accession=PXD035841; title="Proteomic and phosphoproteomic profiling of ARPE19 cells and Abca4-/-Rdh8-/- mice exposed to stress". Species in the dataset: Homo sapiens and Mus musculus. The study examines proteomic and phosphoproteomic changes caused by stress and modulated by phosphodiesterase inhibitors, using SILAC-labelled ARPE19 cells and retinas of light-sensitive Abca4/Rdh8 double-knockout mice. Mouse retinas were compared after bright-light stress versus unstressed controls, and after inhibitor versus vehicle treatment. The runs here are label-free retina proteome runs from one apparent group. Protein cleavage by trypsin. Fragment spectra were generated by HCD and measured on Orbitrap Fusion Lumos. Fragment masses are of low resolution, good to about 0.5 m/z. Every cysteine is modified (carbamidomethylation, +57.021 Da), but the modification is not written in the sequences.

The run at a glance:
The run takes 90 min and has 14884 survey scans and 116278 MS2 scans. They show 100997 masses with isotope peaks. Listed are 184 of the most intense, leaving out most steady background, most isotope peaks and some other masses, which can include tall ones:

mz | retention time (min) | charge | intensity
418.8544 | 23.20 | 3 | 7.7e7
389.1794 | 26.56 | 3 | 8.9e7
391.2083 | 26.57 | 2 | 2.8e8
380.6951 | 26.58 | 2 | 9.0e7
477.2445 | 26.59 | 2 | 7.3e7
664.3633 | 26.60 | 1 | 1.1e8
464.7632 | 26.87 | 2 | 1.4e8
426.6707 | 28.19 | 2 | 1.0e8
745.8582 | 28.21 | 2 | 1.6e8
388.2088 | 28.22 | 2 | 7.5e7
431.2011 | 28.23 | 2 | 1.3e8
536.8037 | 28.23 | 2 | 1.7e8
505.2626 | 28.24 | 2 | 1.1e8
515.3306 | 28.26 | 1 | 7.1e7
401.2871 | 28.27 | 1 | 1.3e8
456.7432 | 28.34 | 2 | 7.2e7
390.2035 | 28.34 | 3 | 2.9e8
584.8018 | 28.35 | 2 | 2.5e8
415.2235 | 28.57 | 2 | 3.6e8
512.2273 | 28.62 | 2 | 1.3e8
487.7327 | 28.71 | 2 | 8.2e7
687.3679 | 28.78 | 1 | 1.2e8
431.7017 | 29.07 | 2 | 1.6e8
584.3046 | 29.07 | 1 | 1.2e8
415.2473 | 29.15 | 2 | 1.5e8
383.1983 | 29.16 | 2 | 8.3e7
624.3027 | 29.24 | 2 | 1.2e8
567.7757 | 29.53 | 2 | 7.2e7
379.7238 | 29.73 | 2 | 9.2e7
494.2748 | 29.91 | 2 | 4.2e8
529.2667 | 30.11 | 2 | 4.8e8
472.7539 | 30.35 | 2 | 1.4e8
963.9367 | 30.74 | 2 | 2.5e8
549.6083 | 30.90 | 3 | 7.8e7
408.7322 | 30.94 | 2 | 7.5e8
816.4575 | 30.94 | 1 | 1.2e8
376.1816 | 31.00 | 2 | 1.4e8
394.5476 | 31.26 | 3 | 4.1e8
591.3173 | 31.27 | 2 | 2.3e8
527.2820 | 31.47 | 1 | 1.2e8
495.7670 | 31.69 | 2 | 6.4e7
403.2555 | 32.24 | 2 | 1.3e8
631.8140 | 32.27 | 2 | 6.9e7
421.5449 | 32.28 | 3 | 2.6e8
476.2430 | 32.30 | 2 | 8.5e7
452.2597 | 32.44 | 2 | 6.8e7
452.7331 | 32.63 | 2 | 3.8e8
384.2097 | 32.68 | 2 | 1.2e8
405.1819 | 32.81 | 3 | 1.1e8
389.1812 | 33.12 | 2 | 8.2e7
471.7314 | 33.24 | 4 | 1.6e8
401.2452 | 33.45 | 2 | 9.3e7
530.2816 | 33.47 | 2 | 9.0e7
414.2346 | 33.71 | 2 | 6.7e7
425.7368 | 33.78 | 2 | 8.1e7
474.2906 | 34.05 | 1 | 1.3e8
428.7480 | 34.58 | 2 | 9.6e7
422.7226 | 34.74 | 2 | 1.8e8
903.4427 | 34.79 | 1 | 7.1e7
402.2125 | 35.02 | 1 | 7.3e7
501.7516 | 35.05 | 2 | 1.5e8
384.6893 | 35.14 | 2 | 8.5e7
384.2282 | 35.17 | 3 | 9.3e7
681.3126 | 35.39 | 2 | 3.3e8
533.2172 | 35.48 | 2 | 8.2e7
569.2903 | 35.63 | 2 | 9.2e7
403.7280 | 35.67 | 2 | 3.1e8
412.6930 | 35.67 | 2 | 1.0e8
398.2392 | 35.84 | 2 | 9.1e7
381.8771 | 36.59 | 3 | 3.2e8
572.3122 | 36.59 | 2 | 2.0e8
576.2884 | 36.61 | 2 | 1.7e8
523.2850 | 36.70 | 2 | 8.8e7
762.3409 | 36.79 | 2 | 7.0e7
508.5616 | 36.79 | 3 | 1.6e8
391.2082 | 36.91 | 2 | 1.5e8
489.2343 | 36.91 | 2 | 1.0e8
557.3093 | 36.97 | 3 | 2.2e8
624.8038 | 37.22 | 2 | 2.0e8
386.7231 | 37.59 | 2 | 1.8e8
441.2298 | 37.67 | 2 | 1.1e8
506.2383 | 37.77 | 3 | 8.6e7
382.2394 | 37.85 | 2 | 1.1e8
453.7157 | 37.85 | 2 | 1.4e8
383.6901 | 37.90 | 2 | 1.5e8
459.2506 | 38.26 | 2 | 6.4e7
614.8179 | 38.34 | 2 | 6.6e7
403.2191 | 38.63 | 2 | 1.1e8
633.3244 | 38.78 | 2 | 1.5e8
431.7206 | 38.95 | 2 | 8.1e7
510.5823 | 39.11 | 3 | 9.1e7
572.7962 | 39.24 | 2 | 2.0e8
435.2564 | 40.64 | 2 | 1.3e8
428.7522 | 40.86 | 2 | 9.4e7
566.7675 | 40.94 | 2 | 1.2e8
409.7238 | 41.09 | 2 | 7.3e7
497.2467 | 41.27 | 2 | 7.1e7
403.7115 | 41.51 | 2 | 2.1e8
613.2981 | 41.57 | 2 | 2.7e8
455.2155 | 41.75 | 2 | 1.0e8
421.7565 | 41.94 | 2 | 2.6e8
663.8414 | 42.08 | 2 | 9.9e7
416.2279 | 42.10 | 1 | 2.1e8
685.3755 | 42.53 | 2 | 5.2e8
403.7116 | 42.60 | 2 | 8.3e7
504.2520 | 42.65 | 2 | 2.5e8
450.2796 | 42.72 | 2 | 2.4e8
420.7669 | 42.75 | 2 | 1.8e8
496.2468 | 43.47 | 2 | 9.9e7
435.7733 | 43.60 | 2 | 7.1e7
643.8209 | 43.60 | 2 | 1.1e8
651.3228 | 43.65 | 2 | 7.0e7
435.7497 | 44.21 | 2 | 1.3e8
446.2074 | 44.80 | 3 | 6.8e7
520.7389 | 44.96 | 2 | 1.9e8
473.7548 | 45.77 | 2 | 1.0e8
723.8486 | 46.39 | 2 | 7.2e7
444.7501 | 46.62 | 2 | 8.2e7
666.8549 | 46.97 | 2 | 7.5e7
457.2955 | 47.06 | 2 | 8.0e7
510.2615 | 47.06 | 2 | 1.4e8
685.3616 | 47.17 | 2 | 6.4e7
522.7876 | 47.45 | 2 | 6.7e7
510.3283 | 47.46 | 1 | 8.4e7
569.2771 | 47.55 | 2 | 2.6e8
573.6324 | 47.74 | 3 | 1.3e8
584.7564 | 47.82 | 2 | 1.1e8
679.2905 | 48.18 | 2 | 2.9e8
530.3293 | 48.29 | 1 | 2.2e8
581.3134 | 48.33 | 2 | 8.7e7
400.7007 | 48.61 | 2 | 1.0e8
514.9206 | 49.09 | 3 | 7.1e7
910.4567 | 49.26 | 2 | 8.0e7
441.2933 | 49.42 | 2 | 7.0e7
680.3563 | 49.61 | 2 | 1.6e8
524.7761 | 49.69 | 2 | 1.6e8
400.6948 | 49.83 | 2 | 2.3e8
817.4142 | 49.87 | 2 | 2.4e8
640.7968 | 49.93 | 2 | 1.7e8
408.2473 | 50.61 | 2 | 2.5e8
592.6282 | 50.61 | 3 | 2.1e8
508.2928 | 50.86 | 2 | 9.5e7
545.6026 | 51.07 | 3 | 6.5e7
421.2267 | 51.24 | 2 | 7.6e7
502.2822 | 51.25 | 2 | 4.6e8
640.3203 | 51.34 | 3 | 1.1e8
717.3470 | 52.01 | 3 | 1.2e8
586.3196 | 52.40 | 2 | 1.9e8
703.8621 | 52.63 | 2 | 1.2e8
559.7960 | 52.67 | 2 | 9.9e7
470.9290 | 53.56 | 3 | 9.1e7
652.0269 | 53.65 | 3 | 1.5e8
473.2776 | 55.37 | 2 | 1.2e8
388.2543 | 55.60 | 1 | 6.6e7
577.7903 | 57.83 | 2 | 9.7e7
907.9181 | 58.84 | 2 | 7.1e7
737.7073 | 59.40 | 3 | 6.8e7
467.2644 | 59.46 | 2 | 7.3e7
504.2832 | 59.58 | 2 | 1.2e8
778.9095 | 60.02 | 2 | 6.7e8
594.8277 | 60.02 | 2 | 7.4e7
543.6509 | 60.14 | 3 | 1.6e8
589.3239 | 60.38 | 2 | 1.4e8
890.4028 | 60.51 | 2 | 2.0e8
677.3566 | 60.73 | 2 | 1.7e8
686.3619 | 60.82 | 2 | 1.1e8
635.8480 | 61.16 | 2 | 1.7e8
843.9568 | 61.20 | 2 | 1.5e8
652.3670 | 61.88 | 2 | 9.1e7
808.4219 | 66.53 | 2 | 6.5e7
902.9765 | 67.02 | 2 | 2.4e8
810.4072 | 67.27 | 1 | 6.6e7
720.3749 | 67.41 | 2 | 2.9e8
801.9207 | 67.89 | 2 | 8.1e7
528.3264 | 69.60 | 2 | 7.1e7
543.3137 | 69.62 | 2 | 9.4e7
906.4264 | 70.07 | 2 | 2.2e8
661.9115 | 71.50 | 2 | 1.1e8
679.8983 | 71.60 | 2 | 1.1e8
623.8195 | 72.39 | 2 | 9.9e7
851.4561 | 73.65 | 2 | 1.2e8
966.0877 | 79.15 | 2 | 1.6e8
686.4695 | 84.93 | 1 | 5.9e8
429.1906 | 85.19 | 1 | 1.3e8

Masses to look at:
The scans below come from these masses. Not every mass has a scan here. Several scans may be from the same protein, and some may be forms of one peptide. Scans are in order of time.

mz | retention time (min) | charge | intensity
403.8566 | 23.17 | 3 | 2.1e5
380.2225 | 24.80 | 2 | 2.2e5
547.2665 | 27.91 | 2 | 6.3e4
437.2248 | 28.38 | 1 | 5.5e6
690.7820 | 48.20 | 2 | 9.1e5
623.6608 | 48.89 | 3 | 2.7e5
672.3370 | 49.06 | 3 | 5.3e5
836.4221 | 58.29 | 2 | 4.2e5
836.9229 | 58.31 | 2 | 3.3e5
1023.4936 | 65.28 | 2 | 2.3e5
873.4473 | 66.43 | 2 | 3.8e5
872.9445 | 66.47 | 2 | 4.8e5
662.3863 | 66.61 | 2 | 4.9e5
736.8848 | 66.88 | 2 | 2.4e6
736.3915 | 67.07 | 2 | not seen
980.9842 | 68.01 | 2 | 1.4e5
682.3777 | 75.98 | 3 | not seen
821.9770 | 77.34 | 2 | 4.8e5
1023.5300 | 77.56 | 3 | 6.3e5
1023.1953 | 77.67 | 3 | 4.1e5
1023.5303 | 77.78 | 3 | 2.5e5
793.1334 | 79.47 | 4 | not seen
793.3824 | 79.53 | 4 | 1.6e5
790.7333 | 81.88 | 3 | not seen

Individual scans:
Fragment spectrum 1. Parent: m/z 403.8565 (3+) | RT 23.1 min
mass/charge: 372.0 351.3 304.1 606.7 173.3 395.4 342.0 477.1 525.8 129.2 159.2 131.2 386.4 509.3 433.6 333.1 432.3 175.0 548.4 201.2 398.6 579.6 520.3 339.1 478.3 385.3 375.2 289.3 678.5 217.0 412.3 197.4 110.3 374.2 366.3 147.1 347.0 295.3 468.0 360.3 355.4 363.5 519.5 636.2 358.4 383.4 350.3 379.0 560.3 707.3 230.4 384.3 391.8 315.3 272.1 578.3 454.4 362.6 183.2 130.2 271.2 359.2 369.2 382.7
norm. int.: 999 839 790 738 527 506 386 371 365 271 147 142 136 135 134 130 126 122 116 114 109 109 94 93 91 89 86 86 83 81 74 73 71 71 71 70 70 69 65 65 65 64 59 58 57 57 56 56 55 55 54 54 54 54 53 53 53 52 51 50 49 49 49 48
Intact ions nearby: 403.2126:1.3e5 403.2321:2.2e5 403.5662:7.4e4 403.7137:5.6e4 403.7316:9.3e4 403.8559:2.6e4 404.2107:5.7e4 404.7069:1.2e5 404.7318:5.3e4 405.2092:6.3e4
Peptide matches:
1. TRCDSASSTPK, favoured, 65%
Source protein: Rap1 GTPase-activating protein 2 (Rap1gap2, Q5SVL6), if the peptide is right
Peak assignments:
- 173.3: y3 2+
- 477.1: y9 2+
- 129.2: y1-H2O
- 433.6: b8 2+
- 432.3: y4
- 339.1: y7 2+
- 147.1: y1

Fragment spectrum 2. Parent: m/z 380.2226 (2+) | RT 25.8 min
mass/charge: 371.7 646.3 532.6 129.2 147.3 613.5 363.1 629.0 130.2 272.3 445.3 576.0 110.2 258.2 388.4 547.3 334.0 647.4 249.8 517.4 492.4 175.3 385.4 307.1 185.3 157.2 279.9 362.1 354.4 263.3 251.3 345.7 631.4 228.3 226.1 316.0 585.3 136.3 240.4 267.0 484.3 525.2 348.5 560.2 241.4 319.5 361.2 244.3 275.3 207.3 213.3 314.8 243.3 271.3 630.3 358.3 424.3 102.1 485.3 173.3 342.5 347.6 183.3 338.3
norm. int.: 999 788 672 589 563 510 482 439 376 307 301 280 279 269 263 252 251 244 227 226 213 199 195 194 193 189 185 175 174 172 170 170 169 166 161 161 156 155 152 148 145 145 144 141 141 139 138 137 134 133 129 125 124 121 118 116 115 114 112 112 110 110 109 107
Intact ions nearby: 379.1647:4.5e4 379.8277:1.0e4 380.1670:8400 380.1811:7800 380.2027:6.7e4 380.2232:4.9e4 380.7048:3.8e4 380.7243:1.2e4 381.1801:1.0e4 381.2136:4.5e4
Peptide matches:
1. AQDGLKK, uncertain, 60%
Peak assignments:
- 371.7: precursor-H2O 2+
- 129.2: y1-H2O
- 147.3: y1
- 613.5: b6
- 445.3: y4
- 388.4: y3
- 275.3: y2

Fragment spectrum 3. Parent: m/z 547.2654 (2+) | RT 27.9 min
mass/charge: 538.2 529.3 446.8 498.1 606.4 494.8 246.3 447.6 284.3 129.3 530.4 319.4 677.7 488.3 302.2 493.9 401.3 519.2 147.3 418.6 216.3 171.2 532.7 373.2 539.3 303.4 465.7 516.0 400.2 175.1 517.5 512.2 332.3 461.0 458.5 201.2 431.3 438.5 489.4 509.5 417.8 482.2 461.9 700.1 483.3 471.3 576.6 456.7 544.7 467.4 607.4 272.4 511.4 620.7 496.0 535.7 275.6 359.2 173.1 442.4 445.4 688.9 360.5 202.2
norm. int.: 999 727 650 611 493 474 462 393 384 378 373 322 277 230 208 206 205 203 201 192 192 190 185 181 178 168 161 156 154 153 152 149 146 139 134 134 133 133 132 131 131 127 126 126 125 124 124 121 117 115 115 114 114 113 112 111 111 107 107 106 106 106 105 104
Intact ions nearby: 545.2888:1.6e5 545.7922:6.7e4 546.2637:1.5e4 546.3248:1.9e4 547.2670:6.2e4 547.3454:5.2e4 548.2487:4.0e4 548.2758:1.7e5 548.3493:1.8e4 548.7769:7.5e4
Peptide matches:
1. TNSNASTVSGR, secure, 99%
Source protein: Forkhead box protein O3 (Foxo3, Q9WVH4)
Peak assignments:
- 538.2: precursor-H2O 2+
- 606.4: y6
- 319.4: y3
- 677.7: y7
- 488.3: b5
- 216.3: b2
- 175.1: y1
- 607.4: y6 M+1

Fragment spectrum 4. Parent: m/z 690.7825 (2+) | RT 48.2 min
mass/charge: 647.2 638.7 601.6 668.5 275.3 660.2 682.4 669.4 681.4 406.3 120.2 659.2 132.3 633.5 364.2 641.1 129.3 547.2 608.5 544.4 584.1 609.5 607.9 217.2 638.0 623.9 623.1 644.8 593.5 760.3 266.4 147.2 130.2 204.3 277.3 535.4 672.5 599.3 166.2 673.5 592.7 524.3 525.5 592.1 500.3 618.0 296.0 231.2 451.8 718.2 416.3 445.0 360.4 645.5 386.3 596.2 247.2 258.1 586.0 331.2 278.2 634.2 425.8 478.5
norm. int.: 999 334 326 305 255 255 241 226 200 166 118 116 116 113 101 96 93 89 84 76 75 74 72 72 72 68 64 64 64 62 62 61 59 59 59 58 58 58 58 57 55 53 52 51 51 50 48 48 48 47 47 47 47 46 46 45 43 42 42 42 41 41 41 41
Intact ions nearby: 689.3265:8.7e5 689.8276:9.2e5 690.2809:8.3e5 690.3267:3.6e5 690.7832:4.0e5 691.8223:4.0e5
Peptide matches:
1. EFSNDEDDGPQK, secure, 99%
Source protein: Caspase 12 (Casp12, E9Q575)
Peak assignments:
- 275.3: y2
- 120.2: imm F
- 659.2: y6
- 364.2: b3
- 129.3: y1-H2O
- 544.4: y5
- 147.2: y1
- 277.3: b2

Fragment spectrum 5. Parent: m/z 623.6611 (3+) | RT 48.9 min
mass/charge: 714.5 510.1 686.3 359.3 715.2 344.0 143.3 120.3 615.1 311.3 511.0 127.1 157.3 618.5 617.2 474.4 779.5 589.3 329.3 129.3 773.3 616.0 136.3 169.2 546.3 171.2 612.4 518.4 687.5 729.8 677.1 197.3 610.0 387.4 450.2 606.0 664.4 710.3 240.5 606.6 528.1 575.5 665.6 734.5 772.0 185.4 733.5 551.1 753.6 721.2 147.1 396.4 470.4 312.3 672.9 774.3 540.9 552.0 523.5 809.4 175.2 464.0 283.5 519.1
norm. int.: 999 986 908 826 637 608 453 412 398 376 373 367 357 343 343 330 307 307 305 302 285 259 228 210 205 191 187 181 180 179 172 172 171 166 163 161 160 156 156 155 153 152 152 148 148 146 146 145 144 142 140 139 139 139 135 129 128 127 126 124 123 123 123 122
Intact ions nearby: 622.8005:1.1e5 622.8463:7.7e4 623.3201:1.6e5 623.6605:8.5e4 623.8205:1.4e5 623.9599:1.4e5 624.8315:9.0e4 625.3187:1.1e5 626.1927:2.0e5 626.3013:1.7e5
Peptide matches:
1. GLSAIPVSTFYSQPHHK, favoured, 65%
Source protein: Kynurenine--oxoglutarate transaminase 1 (Kyat1, Q8BTY1), if the peptide is right
Peak assignments:
- 714.5: y12 2+
- 120.3: imm F
- 329.3: b4
- 136.3: imm Y
- 171.2: b2
- 612.4: b12 2+
- 518.4: y4
- 733.5: y6
- 147.1: y1

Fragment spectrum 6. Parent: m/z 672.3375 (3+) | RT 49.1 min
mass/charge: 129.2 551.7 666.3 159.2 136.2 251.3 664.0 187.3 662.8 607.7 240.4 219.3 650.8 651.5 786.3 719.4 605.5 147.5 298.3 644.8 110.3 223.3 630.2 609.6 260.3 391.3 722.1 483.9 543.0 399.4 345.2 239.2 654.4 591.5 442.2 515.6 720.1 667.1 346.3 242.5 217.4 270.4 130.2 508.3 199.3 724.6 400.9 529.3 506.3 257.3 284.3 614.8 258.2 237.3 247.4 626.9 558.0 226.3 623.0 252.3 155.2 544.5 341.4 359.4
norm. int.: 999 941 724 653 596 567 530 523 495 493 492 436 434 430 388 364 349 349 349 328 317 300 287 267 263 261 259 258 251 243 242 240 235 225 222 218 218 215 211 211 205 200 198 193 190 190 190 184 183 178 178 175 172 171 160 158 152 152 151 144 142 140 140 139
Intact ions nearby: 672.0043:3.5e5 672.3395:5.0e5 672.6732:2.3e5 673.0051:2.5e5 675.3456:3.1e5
Peptide matches:
1. VSEQKPQATYYNVDMLK at M+1, probable, 85%
Source protein: SH3-containing GRB2-like protein 3-interacting protein 1 (Sgip1, Q8VD37)
Peak assignments:
- 129.2: y1-H2O
- 666.3: precursor-H2O 3+
- 159.2: a2
- 136.2: imm Y
- 187.3: b2
- 786.3: y13 2+
- 719.4: y6
- 605.5: y5
- 609.6: y10 2+
- 260.3: y2
- 391.3: y3
- 722.1: y12 2+
- 399.4: b7 2+
- 506.3: y4

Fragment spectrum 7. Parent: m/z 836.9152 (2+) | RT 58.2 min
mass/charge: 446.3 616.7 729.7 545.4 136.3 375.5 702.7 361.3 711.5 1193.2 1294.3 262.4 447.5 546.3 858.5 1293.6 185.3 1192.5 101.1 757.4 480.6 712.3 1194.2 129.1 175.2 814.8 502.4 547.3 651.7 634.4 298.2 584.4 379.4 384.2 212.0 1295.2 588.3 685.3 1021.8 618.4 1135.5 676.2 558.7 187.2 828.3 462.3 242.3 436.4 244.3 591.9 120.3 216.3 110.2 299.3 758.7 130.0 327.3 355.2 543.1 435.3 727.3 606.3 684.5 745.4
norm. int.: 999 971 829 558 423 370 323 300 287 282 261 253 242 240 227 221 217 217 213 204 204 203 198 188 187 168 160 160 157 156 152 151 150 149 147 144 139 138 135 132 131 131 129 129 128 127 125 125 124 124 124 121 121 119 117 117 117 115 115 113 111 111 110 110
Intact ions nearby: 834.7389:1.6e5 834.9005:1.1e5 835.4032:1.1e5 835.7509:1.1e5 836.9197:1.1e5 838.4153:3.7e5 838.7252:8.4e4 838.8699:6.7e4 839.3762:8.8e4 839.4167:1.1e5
Peptide matches:
1. YSQTGNYELAVALSR at M+1, favoured, 80%
2. YSQTGN[Deamidated]YELAVALSR, outside chance, 5%
The extra dalton could be deamidation or an isotope peak.
Source protein: Dolichyl-diphosphooligosaccharide--protein glycosyltransferase 48 kDa subunit (Ddost, O54734)
Peak assignments under the best match:
- 446.3: y4
- 616.7: y6
- 729.7: y7
- 545.4: y5
- 375.5: y3
- 702.7: y13-H2O 2+
- 361.3: b3-H2O
- 711.5: y13 2+ or y7-H2O
- 262.4: y2
- 447.5: y4 M+1
- 546.3: y5 M+1
- 858.5: y8
- 1293.6: y12
- 1192.5: y11
- 175.2: y1
- 634.4: b6-NH3
- 379.4: b3
- 1021.8: y9
- 1135.5: y10
- 462.3: b4-H2O
- 244.3: y2-H2O

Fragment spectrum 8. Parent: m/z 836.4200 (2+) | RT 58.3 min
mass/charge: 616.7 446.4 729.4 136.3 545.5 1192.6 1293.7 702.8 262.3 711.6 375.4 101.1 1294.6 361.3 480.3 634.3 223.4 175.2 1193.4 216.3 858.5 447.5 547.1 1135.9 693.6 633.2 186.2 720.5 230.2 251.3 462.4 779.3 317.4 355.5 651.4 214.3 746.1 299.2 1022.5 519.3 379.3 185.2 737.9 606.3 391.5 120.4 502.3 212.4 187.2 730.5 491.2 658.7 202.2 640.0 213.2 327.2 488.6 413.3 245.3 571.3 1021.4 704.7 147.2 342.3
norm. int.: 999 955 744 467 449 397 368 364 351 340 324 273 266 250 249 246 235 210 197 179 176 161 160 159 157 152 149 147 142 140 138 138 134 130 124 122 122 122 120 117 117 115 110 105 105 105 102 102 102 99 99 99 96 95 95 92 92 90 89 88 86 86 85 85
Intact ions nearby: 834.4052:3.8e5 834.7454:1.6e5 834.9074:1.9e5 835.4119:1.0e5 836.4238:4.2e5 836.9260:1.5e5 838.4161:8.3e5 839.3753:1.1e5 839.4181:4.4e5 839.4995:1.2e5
Peptide matches:
1. YSQTGNYELAVALSR, secure, 99%
Source protein: Dolichyl-diphosphooligosaccharide--protein glycosyltransferase 48 kDa subunit (Ddost, O54734)
Peak assignments:
- 616.7: y6
- 446.4: y4
- 729.4: y7
- 545.5: y5
- 1192.6: y11
- 1293.7: y12
- 262.3: y2
- 711.6: y13 2+
- 375.4: y3
- 1294.6: y12 M+1
- 361.3: b3-H2O
- 480.3: b4
- 634.3: b6-NH3
- 223.4: a2
- 175.2: y1
- 1193.4: y11 M+1
- 858.5: y8
- 447.5: y4 M+1
- 1135.9: y10
- 251.3: b2
- 462.4: b4-H2O
- 651.4: b6
- 519.3: b5-H2O
- 379.3: b3
- 730.5: y7 M+1
- 245.3: y2-NH3
- 1021.4: y9

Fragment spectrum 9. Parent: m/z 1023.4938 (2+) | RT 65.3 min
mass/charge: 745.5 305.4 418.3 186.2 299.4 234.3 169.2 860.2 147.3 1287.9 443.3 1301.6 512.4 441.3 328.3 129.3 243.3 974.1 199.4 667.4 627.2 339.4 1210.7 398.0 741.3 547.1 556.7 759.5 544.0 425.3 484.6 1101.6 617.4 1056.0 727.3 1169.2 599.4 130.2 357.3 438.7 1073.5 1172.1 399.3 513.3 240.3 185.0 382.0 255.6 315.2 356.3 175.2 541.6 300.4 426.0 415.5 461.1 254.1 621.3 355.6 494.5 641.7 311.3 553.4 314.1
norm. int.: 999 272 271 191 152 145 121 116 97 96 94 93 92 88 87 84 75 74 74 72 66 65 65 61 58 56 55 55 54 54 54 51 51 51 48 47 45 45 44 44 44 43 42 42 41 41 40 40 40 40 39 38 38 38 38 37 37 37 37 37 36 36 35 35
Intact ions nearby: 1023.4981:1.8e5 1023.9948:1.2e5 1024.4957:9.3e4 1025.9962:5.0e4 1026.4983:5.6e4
Peptide matches:
1. GQLGSSNDWQLDPTELASK, secure, 99%
Source protein: Kynurenine--oxoglutarate transaminase 1 (Kyat1, Q8BTY1)
Peak assignments:
- 745.5: y7
- 305.4: y3
- 418.3: y4
- 186.2: b2
- 299.4: b3
- 234.3: y2
- 169.2: b2-NH3
- 147.3: y1
- 1287.9: y11
- 443.3: b5
- 1301.6: b12
- 512.4: b6-H2O
- 328.3: a4
- 129.3: y1-H2O
- 627.2: b7-NH3
- 339.4: b4-NH3
- 741.3: b8-H2O
- 759.5: b8
- 425.3: b5-H2O
- 1101.6: y10
- 1073.5: b10
- 356.3: b4

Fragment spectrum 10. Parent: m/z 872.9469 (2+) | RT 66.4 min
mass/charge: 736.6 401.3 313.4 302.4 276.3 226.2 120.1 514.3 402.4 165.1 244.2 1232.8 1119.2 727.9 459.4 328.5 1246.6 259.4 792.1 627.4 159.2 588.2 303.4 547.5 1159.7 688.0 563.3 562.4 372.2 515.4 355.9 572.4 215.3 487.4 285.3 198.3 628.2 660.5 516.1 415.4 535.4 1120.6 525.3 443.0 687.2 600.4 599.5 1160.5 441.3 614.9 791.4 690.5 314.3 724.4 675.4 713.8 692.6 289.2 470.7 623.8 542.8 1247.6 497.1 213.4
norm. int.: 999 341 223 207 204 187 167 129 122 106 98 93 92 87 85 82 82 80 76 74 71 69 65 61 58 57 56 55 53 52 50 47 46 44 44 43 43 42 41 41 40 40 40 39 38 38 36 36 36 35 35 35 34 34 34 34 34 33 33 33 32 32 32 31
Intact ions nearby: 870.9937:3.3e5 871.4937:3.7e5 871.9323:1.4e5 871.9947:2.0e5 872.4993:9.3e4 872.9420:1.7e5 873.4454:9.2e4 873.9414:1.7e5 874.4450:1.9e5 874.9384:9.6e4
Peptide matches:
1. WDVLIQQATQCLNR, secure, 99%
Source protein: Heterogeneous nuclear ribonucleoprotein U-like protein 1 (Hnrnpul1, Q8VDM6)
Peak assignments:
- 401.3: b3
- 302.4: b2
- 514.3: b4
- 627.4: b5
- 562.4: y4
- 515.4: b4 M+1
- 599.5: a5
- 791.4: y6
- 690.5: y5
- 289.2: y2

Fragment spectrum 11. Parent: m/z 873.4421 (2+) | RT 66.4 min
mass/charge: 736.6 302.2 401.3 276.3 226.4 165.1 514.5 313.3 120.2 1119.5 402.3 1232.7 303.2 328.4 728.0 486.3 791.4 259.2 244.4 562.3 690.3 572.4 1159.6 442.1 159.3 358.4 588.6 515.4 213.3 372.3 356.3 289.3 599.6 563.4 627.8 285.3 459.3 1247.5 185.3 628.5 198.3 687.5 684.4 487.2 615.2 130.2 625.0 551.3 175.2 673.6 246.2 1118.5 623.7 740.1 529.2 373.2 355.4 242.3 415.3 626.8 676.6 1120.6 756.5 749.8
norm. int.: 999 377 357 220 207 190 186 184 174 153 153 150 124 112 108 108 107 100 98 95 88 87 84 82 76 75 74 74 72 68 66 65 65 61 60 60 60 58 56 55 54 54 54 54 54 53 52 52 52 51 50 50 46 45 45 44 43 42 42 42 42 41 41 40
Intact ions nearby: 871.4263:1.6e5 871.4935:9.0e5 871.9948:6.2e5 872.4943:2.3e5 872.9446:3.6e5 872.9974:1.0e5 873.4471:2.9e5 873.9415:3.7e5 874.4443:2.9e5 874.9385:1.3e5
Compared with scan 10, the neutral mass is about 0.99 Da heavier. The peaks in common include that scan's b2, b3, b4, y2, y4, y5 and y6.
Peptide matches:
1. WDVLIQ[Deamidated]QATQCLNR, favoured, 70%
2. WDVLIQQ[Deamidated]ATQCLNR, outside chance, 20%
3. WDVLIQQATQCLNR at M+1, outside chance, 10%
Source protein: Heterogeneous nuclear ribonucleoprotein U-like protein 1 (Hnrnpul1, Q8VDM6)
Peak assignments under the best match:
- 302.2: b2
- 401.3: b3
- 514.5: b4
- 1119.5: y9
- 1232.7: y10
- 486.3: a4
- 791.4: y6
- 562.3: y4
- 690.3: y5
- 515.4: b4 M+1
- 289.3: y2
- 599.6: a5
- 175.2: y1
- 1120.6: y9 M+1
- 756.5: b6

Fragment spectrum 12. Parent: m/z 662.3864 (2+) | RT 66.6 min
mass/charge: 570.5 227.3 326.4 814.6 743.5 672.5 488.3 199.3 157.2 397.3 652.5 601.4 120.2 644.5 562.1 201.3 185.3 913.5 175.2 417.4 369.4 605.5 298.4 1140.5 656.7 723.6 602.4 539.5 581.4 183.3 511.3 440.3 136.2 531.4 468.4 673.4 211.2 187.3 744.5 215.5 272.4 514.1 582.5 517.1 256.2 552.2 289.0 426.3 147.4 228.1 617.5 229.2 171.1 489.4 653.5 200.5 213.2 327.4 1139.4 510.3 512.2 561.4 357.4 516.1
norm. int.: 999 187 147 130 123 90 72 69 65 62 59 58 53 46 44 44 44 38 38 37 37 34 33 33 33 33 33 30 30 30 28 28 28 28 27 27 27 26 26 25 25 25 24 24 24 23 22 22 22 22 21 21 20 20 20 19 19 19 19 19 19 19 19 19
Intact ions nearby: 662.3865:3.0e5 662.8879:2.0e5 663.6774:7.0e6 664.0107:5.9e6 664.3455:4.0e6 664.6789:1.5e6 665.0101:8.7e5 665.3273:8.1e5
Peptide matches:
1. ALPEVAAALAIER, secure, 99%
Source protein: Retinal guanylyl cyclase 2 (Gucy2f, Q5SDA5)
Peak assignments:
- 570.5: y11 2+
- 814.6: y8
- 743.5: y7
- 672.5: y6
- 488.3: y4
- 652.5: b7
- 601.4: y5
- 185.3: b2
- 913.5: y9
- 175.2: y1
- 417.4: y3
- 581.4: b6
- 673.4: y6 M+1
- 744.5: y7 M+1
- 489.4: y4 M+1
- 510.3: b5

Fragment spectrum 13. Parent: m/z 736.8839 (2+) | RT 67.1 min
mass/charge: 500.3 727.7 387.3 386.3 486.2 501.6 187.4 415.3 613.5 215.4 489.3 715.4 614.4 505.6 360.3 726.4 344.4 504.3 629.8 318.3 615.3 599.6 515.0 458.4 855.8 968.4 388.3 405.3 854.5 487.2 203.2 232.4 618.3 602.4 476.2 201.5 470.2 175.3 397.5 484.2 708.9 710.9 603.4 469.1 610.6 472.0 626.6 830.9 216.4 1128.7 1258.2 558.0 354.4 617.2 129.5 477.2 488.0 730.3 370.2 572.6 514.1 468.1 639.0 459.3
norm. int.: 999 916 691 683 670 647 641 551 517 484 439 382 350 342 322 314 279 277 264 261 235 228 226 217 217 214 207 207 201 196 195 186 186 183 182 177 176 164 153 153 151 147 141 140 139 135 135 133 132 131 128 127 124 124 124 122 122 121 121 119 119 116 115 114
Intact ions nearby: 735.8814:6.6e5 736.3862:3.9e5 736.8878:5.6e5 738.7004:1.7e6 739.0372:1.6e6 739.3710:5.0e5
Peptide matches:
1. TLEAVQ[Deamidated]DLLEQGR, probable, 90%
2. TLEAVQDLLEQGR at M+1, outside chance, 5%
The extra dalton could be deamidation or an isotope peak.
Source protein: Fatty acid synthase (Fasn, P19096)
Peak assignments under the best match:
- 727.7: precursor-H2O 2+
- 387.3: a4
- 187.4: a2
- 415.3: b4
- 215.4: b2
- 489.3: y4
- 715.4: y6
- 360.3: y3
- 344.4: b3
- 629.8: y11 2+
- 854.5: b8-NH3
- 232.4: y2
- 602.4: y5
- 175.3: y1
- 514.1: b5

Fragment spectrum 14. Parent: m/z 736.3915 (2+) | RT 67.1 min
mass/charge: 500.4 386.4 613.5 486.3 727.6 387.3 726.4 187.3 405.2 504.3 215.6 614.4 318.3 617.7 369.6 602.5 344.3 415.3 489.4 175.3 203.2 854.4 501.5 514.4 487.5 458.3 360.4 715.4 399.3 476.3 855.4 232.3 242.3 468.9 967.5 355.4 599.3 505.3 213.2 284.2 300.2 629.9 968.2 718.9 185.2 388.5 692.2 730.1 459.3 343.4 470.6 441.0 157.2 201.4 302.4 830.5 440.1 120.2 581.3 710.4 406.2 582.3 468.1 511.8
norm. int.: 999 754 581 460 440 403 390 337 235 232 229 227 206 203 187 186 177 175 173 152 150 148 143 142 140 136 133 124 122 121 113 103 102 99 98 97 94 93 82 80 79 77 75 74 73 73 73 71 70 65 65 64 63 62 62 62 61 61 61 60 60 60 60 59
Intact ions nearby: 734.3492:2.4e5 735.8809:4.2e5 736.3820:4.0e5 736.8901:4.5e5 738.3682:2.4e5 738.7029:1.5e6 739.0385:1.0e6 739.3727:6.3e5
Against scan 13, this peptide measures about 0.98 Da lighter. Shared peaks include that scan's b4, b5, y1, y2, y3, y4, y5 and y6.
Peptide matches:
1. TLEAVQDLLEQGR, secure, 99%
Source protein: Fatty acid synthase (Fasn, P19096)
Peak assignments:
- 486.3: a5
- 727.6: precursor-H2O 2+
- 187.3: a2
- 602.5: y5
- 344.3: b3
- 415.3: b4
- 489.4: y4
- 175.3: y1
- 514.4: b5
- 360.4: y3
- 715.4: y6
- 232.3: y2
- 343.4: y3-NH3
- 157.2: y1-H2O
- 830.5: y7

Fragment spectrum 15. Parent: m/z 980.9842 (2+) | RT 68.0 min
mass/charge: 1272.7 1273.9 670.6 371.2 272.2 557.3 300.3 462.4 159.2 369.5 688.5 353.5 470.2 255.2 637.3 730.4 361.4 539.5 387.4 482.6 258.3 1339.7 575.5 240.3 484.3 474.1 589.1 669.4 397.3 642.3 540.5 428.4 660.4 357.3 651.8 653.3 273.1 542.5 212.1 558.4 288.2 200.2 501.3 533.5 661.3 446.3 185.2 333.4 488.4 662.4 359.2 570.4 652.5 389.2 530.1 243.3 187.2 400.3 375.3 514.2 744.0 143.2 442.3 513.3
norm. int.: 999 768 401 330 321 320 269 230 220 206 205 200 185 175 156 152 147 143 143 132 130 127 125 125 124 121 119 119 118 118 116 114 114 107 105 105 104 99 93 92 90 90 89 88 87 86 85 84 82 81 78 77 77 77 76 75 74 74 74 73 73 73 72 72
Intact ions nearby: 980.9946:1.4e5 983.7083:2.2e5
Peptide matches:
1. WLSTSIPEAQWQ[Deamidated]SSLAR, uncertain, 40%
2. WLSTSIPEAQ[Deamidated]WQSSLAR, outside chance, 30%
3. WLSTSIPEAQWQSSLAR at M+1, outside chance, 15%
Source protein: Fatty acid synthase (Fasn, P19096)
Peak assignments under the best match:
- 670.6: b6-H2O
- 272.2: a2
- 557.3: b5-H2O
- 300.3: b2
- 369.5: b3-H2O
- 688.5: b6
- 387.4: b3
- 575.5: b5
- 589.1: y10 2+
- 428.4: y4-H2O
- 558.4: b5-H2O M+1
- 533.5: y5
- 488.4: b4

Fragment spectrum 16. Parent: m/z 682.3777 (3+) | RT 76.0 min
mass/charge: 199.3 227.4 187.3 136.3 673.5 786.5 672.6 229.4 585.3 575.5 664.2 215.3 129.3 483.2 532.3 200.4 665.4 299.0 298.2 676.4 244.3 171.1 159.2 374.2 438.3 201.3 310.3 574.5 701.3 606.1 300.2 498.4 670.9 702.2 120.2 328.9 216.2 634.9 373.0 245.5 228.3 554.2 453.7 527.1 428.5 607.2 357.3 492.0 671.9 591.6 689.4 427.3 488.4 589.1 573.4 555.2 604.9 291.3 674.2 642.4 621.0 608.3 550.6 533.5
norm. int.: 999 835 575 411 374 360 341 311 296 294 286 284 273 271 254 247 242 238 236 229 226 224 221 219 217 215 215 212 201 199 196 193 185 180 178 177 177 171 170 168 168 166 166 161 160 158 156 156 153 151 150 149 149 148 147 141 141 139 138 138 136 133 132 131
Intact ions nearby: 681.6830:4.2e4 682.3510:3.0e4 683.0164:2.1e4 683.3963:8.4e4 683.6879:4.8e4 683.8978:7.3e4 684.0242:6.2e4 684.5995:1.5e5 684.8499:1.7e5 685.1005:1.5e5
Peptide matches:
1. ILLTLEDVTFINPHFGSK at M+1, favoured, 70%
Source protein: Retinal guanylyl cyclase 2 (Gucy2f, Q5SDA5), if the peptide is right
Peak assignments:
- 199.3: a2
- 227.4: b2
- 786.5: y7
- 672.6: y6
- 575.5: y5
- 129.3: y1-H2O
- 676.4: precursor-H2O 3+
- 438.3: y4
- 574.5: y10 2+
- 120.2: imm F
- 573.4: b10 2+
- 291.3: y3

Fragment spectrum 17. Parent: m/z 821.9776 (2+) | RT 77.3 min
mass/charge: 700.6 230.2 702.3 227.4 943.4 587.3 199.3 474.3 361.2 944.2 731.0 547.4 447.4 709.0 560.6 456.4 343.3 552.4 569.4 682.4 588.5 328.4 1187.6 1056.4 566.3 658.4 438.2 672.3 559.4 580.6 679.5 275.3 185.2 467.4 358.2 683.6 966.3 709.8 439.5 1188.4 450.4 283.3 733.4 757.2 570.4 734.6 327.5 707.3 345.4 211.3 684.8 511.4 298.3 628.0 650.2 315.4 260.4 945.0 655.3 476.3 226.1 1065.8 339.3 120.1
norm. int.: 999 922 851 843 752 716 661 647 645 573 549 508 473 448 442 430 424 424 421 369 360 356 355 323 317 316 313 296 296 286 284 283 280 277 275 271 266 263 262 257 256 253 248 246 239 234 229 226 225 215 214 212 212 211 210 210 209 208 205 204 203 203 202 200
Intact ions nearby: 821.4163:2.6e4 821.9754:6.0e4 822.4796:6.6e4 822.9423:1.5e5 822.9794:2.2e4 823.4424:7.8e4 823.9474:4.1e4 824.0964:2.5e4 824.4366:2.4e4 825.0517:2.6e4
Peptide matches:
1. LLTQMLPLSVAESLK, secure, 99%
Source protein: Retinal guanylyl cyclase 2 (Gucy2f, Q5SDA5)
Peak assignments:
- 700.6: b6
- 227.4: b2
- 943.4: y9
- 587.3: b5
- 199.3: a2
- 547.4: y5
- 709.0: y13 2+
- 456.4: b4
- 569.4: b5-H2O
- 682.4: b6-H2O
- 588.5: b5 M+1
- 328.4: b3
- 1187.6: y11
- 1056.4: y10
- 658.4: y12 2+
- 438.2: b4-H2O
- 559.4: a5
- 1188.4: y11 M+1
- 733.4: y7
- 260.4: y2
- 476.3: y4

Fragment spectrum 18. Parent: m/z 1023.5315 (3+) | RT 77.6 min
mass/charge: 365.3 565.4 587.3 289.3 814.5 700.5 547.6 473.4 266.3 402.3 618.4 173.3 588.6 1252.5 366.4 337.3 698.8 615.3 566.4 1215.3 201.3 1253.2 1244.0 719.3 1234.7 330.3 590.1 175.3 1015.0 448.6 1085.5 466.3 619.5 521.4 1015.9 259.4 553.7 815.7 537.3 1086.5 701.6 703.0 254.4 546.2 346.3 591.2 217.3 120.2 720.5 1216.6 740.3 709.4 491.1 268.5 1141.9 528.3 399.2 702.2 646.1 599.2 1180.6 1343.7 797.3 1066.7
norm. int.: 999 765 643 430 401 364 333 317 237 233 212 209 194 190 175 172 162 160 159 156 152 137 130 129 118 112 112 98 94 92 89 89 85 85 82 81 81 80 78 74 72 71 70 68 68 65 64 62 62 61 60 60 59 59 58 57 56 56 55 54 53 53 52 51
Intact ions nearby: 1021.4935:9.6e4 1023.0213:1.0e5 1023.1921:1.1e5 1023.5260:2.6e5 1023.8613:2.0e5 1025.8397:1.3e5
Peptide matches:
1. TVPPAVPGVTFLSGGQSEEEASLNLNAINR at M+1, probable, 85%
Source protein: Fructose-bisphosphate aldolase C (Aldoc, P05063)
Peak assignments:
- 565.4: b6
- 587.3: y5
- 289.3: y2
- 814.5: y7
- 700.5: y6
- 473.4: y4
- 402.3: y3
- 173.3: a2
- 1252.5: y24 2+
- 566.4: b6 M+1
- 201.3: b2
- 719.3: b8
- 175.3: y1
- 1085.5: y10
- 466.3: b5
- 815.7: y7 M+1
- 537.3: a6
- 1086.5: y10 M+1
- 701.6: y6 M+1
- 120.2: imm F
- 720.5: b8 M+1
- 1343.7: y12
- 1066.7: b11

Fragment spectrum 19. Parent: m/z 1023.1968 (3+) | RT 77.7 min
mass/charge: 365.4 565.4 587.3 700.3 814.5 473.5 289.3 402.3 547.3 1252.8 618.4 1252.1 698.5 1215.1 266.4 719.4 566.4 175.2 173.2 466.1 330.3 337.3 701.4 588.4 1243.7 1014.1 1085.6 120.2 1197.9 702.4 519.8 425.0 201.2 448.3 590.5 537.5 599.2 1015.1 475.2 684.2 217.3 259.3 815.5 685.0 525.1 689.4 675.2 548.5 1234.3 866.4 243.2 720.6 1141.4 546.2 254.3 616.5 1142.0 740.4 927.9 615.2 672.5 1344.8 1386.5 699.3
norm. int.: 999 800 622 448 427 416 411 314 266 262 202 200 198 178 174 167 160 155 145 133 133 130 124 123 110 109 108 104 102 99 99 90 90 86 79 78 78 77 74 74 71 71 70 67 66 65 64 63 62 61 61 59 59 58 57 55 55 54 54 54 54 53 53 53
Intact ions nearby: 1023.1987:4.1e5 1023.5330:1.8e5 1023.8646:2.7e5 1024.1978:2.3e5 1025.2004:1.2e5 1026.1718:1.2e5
Peptide matches:
1. TVPPAVPGVTFLSGGQSEEEASLNLNAINR, secure, 99%
Source protein: Fructose-bisphosphate aldolase C (Aldoc, P05063)
Peak assignments:
- 565.4: b6
- 587.3: y5
- 700.3: y6
- 814.5: y7
- 473.5: y4
- 289.3: y2
- 402.3: y3
- 547.3: b6-H2O
- 1252.1: y24 2+
- 719.4: b8
- 566.4: b6 M+1
- 175.2: y1
- 173.2: a2
- 466.1: b5
- 588.4: y5 M+1
- 1085.6: y10
- 120.2: imm F
- 201.2: b2
- 448.3: b5-H2O
- 537.5: a6
- 815.5: y7 M+1
- 548.5: b6-H2O M+1
- 720.6: b8 M+1
- 672.5: y12 2+

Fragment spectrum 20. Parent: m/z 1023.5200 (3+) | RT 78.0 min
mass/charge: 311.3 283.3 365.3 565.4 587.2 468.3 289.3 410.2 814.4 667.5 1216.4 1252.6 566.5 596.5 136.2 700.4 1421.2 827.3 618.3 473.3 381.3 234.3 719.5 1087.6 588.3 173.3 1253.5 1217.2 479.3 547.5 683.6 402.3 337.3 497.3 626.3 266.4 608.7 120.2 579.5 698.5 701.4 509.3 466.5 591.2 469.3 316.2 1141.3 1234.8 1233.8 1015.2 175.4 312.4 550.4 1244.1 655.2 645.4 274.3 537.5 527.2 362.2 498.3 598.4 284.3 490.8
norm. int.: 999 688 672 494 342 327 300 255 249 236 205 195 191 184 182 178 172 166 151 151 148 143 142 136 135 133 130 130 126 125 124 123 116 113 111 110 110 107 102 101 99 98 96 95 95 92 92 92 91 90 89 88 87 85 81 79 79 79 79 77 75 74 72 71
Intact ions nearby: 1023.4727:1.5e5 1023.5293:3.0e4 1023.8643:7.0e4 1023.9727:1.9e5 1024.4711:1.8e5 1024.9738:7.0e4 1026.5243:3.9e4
Peptide matches:
1. TVPPAVPGVTFLSGGQ[Deamidated]SEEEASLNLNAINR, uncertain, 40%
2. TVPPAVPGVTFLSGGQSEEEASLN[Deamidated]LNAINR, outside chance, 15%
The fragments leave the site open.
Source protein: Fructose-bisphosphate aldolase C (Aldoc, P05063), if the peptide is right
Peak assignments under the best match:
- 283.3: b6 2+
- 565.4: b6
- 587.2: y5
- 289.3: y2
- 814.4: y7
- 1252.6: y24 2+
- 566.5: b6 M+1
- 700.4: y6
- 473.3: y4
- 719.5: b8
- 588.3: y5 M+1
- 173.3: a2
- 547.5: b6-H2O
- 402.3: y3
- 120.2: imm F
- 466.5: b5
- 175.4: y1
- 645.4: b7-NH3
- 537.5: a6

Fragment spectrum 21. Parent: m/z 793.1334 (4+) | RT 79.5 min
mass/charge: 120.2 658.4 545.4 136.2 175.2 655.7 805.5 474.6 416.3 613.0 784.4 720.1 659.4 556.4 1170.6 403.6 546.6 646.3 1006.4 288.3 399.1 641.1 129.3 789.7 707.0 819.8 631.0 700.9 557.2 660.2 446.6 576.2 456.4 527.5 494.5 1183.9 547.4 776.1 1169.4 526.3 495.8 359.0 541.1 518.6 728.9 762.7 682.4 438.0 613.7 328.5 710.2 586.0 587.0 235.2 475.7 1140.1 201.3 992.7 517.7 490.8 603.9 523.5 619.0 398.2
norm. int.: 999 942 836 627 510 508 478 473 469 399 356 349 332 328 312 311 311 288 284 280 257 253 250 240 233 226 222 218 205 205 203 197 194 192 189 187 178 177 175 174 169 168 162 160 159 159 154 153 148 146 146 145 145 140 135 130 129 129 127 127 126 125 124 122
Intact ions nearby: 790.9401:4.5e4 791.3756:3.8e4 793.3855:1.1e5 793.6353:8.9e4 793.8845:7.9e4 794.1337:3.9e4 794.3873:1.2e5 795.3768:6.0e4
Peptide matches:
1. GNKPDFHLAMPTEQAESFYNSFLEQLR, secure, 99%
Source protein: D-aminoacyl-tRNA deacylase 1 (Dtd1, Q9DD18)
Peak assignments:
- 120.2: imm F
- 658.4: y5
- 545.4: y4
- 136.2: imm Y
- 175.2: y1
- 655.7: b12 2+
- 805.5: y6
- 416.3: y3
- 720.1: b13 2+
- 556.4: b10 2+
- 546.6: y4 M+1
- 288.3: y2
- 819.8: b15 2+
- 490.8: b9 2+

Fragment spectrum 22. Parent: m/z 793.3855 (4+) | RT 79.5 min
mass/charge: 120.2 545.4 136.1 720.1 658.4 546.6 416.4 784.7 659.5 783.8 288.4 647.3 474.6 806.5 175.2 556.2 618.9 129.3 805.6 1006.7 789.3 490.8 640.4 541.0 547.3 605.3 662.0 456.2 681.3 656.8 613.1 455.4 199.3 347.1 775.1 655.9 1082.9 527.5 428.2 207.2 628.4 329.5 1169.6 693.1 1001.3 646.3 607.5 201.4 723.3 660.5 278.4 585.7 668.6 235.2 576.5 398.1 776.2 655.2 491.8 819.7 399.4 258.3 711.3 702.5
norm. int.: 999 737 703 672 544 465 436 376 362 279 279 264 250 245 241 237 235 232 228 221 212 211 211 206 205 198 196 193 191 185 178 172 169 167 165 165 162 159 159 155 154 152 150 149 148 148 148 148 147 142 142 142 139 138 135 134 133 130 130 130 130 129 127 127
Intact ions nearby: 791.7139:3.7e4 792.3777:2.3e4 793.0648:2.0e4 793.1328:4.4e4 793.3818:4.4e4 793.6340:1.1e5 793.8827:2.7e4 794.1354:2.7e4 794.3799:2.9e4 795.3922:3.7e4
Peptide matches:
1. GNKPDFHLAMPTEQAESFYNSFLEQLR at M+1, probable, 85%
Source protein: D-aminoacyl-tRNA deacylase 1 (Dtd1, Q9DD18)
Peak assignments:
- 120.2: imm F
- 545.4: y4
- 136.1: imm Y
- 720.1: b13 2+
- 658.4: y5
- 416.4: y3
- 288.4: y2
- 175.2: y1
- 805.6: y6
- 1006.7: y8
- 490.8: b9 2+
- 455.4: b8 2+
- 199.3: b4 2+
- 775.1: b14-H2O 2+
- 1082.9: b19 2+
- 1169.6: y9
- 1001.3: b18 2+
- 819.7: b15 2+
- 702.5: y11 2+

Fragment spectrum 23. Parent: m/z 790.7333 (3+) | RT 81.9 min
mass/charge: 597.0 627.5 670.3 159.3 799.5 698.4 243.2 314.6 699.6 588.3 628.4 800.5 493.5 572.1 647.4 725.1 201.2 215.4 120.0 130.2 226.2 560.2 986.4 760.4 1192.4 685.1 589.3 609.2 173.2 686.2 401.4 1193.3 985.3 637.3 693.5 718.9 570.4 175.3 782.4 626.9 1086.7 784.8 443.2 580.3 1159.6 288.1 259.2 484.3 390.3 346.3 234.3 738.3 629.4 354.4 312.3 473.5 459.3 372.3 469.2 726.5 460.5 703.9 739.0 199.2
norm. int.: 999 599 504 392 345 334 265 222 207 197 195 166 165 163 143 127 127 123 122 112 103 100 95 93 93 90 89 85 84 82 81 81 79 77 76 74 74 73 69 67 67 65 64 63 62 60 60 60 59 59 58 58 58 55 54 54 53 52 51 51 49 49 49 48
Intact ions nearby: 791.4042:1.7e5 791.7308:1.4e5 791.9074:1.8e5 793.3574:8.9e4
Peptide matches:
1. LSEEEPSEEELLWTAPELLR, secure, 99%
Source protein: Retinal guanylyl cyclase 2 (Gucy2f, Q5SDA5)
Peak assignments:
- 627.5: y5
- 159.3: imm W
- 799.5: y7
- 698.4: y6
- 314.6: y5 2+
- 588.3: b5
- 628.4: y5 M+1
- 800.5: y7 M+1
- 493.5: y8 2+
- 201.2: b2 or y3 2+
- 589.3: b5 M+1
- 173.2: a2
- 401.4: y3
- 693.5: b12 2+
- 570.4: b5-H2O
- 175.3: y1
- 784.8: precursor-H2O 3+
- 580.3: b10 2+
- 1159.6: b10
- 288.1: y2
- 459.3: b4
- 726.5: y12-H2O 2+

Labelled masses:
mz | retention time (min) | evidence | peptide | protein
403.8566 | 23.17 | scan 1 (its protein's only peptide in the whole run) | TRCDSASSTPK (uncertain) | Rap1gap2, if the peptide is right (rests on one peptide)
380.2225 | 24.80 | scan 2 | AQDGLKK (uncertain) | -
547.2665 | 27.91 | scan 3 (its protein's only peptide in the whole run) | TNSNASTVSGR | Foxo3 (rests on one peptide)
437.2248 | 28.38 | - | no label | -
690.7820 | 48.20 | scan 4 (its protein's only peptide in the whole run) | EFSNDEDDGPQK | Casp12 (rests on one peptide)
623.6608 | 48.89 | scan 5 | GLSAIPVSTFYSQPHHK (uncertain) | Kyat1, if the peptide is right
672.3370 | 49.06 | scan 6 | VSEQKPQATYYNVDMLK at M+1 | Sgip1
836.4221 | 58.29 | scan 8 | YSQTGNYELAVALSR | Ddost
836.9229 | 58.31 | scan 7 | YSQTGNYELAVALSR at M+1 (uncertain) | Ddost
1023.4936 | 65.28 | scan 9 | GQLGSSNDWQLDPTELASK | Kyat1
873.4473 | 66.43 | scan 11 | WDVLIQ[Deamidated]QATQCLNR (modification uncertain) | Hnrnpul1
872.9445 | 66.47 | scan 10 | WDVLIQQATQCLNR | Hnrnpul1
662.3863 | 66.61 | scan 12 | ALPEVAAALAIER | Gucy2f
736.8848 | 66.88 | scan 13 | TLEAVQ[Deamidated]DLLEQGR | Fasn
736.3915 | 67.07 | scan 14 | TLEAVQDLLEQGR | Fasn
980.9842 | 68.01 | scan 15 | WLSTSIPEAQWQ[Deamidated]SSLAR (modification uncertain) | Fasn
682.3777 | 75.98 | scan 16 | ILLTLEDVTFINPHFGSK at M+1 (uncertain) | Gucy2f, if the peptide is right
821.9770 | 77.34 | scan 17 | LLTQMLPLSVAESLK | Gucy2f
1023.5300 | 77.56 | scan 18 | TVPPAVPGVTFLSGGQSEEEASLNLNAINR at M+1 | Aldoc
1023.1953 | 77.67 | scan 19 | TVPPAVPGVTFLSGGQSEEEASLNLNAINR | Aldoc
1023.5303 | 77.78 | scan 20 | TVPPAVPGVTFLSGGQ[Deamidated]SEEEASLNLNAINR (only a guess) | Aldoc, if the peptide is right
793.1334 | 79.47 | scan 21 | GNKPDFHLAMPTEQAESFYNSFLEQLR | Dtd1
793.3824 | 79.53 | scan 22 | GNKPDFHLAMPTEQAESFYNSFLEQLR at M+1 | Dtd1
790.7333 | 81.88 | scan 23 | LSEEEPSEEELLWTAPELLR | Gucy2f

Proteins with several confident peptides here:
- Scans 12, 17 and 23: 3 peptides of Retinal guanylyl cyclase 2 (Gucy2f, Q5SDA5). These scans cover residues 70-82, 700-719 and 856-870 of its 1108 residues. Scan 16 may belong here too.
- Scans 13, 14 and 15: 2 peptides of Fatty acid synthase (Fasn, P19096). These scans cover residues 430-442 and 712-728 of its 2504 residues.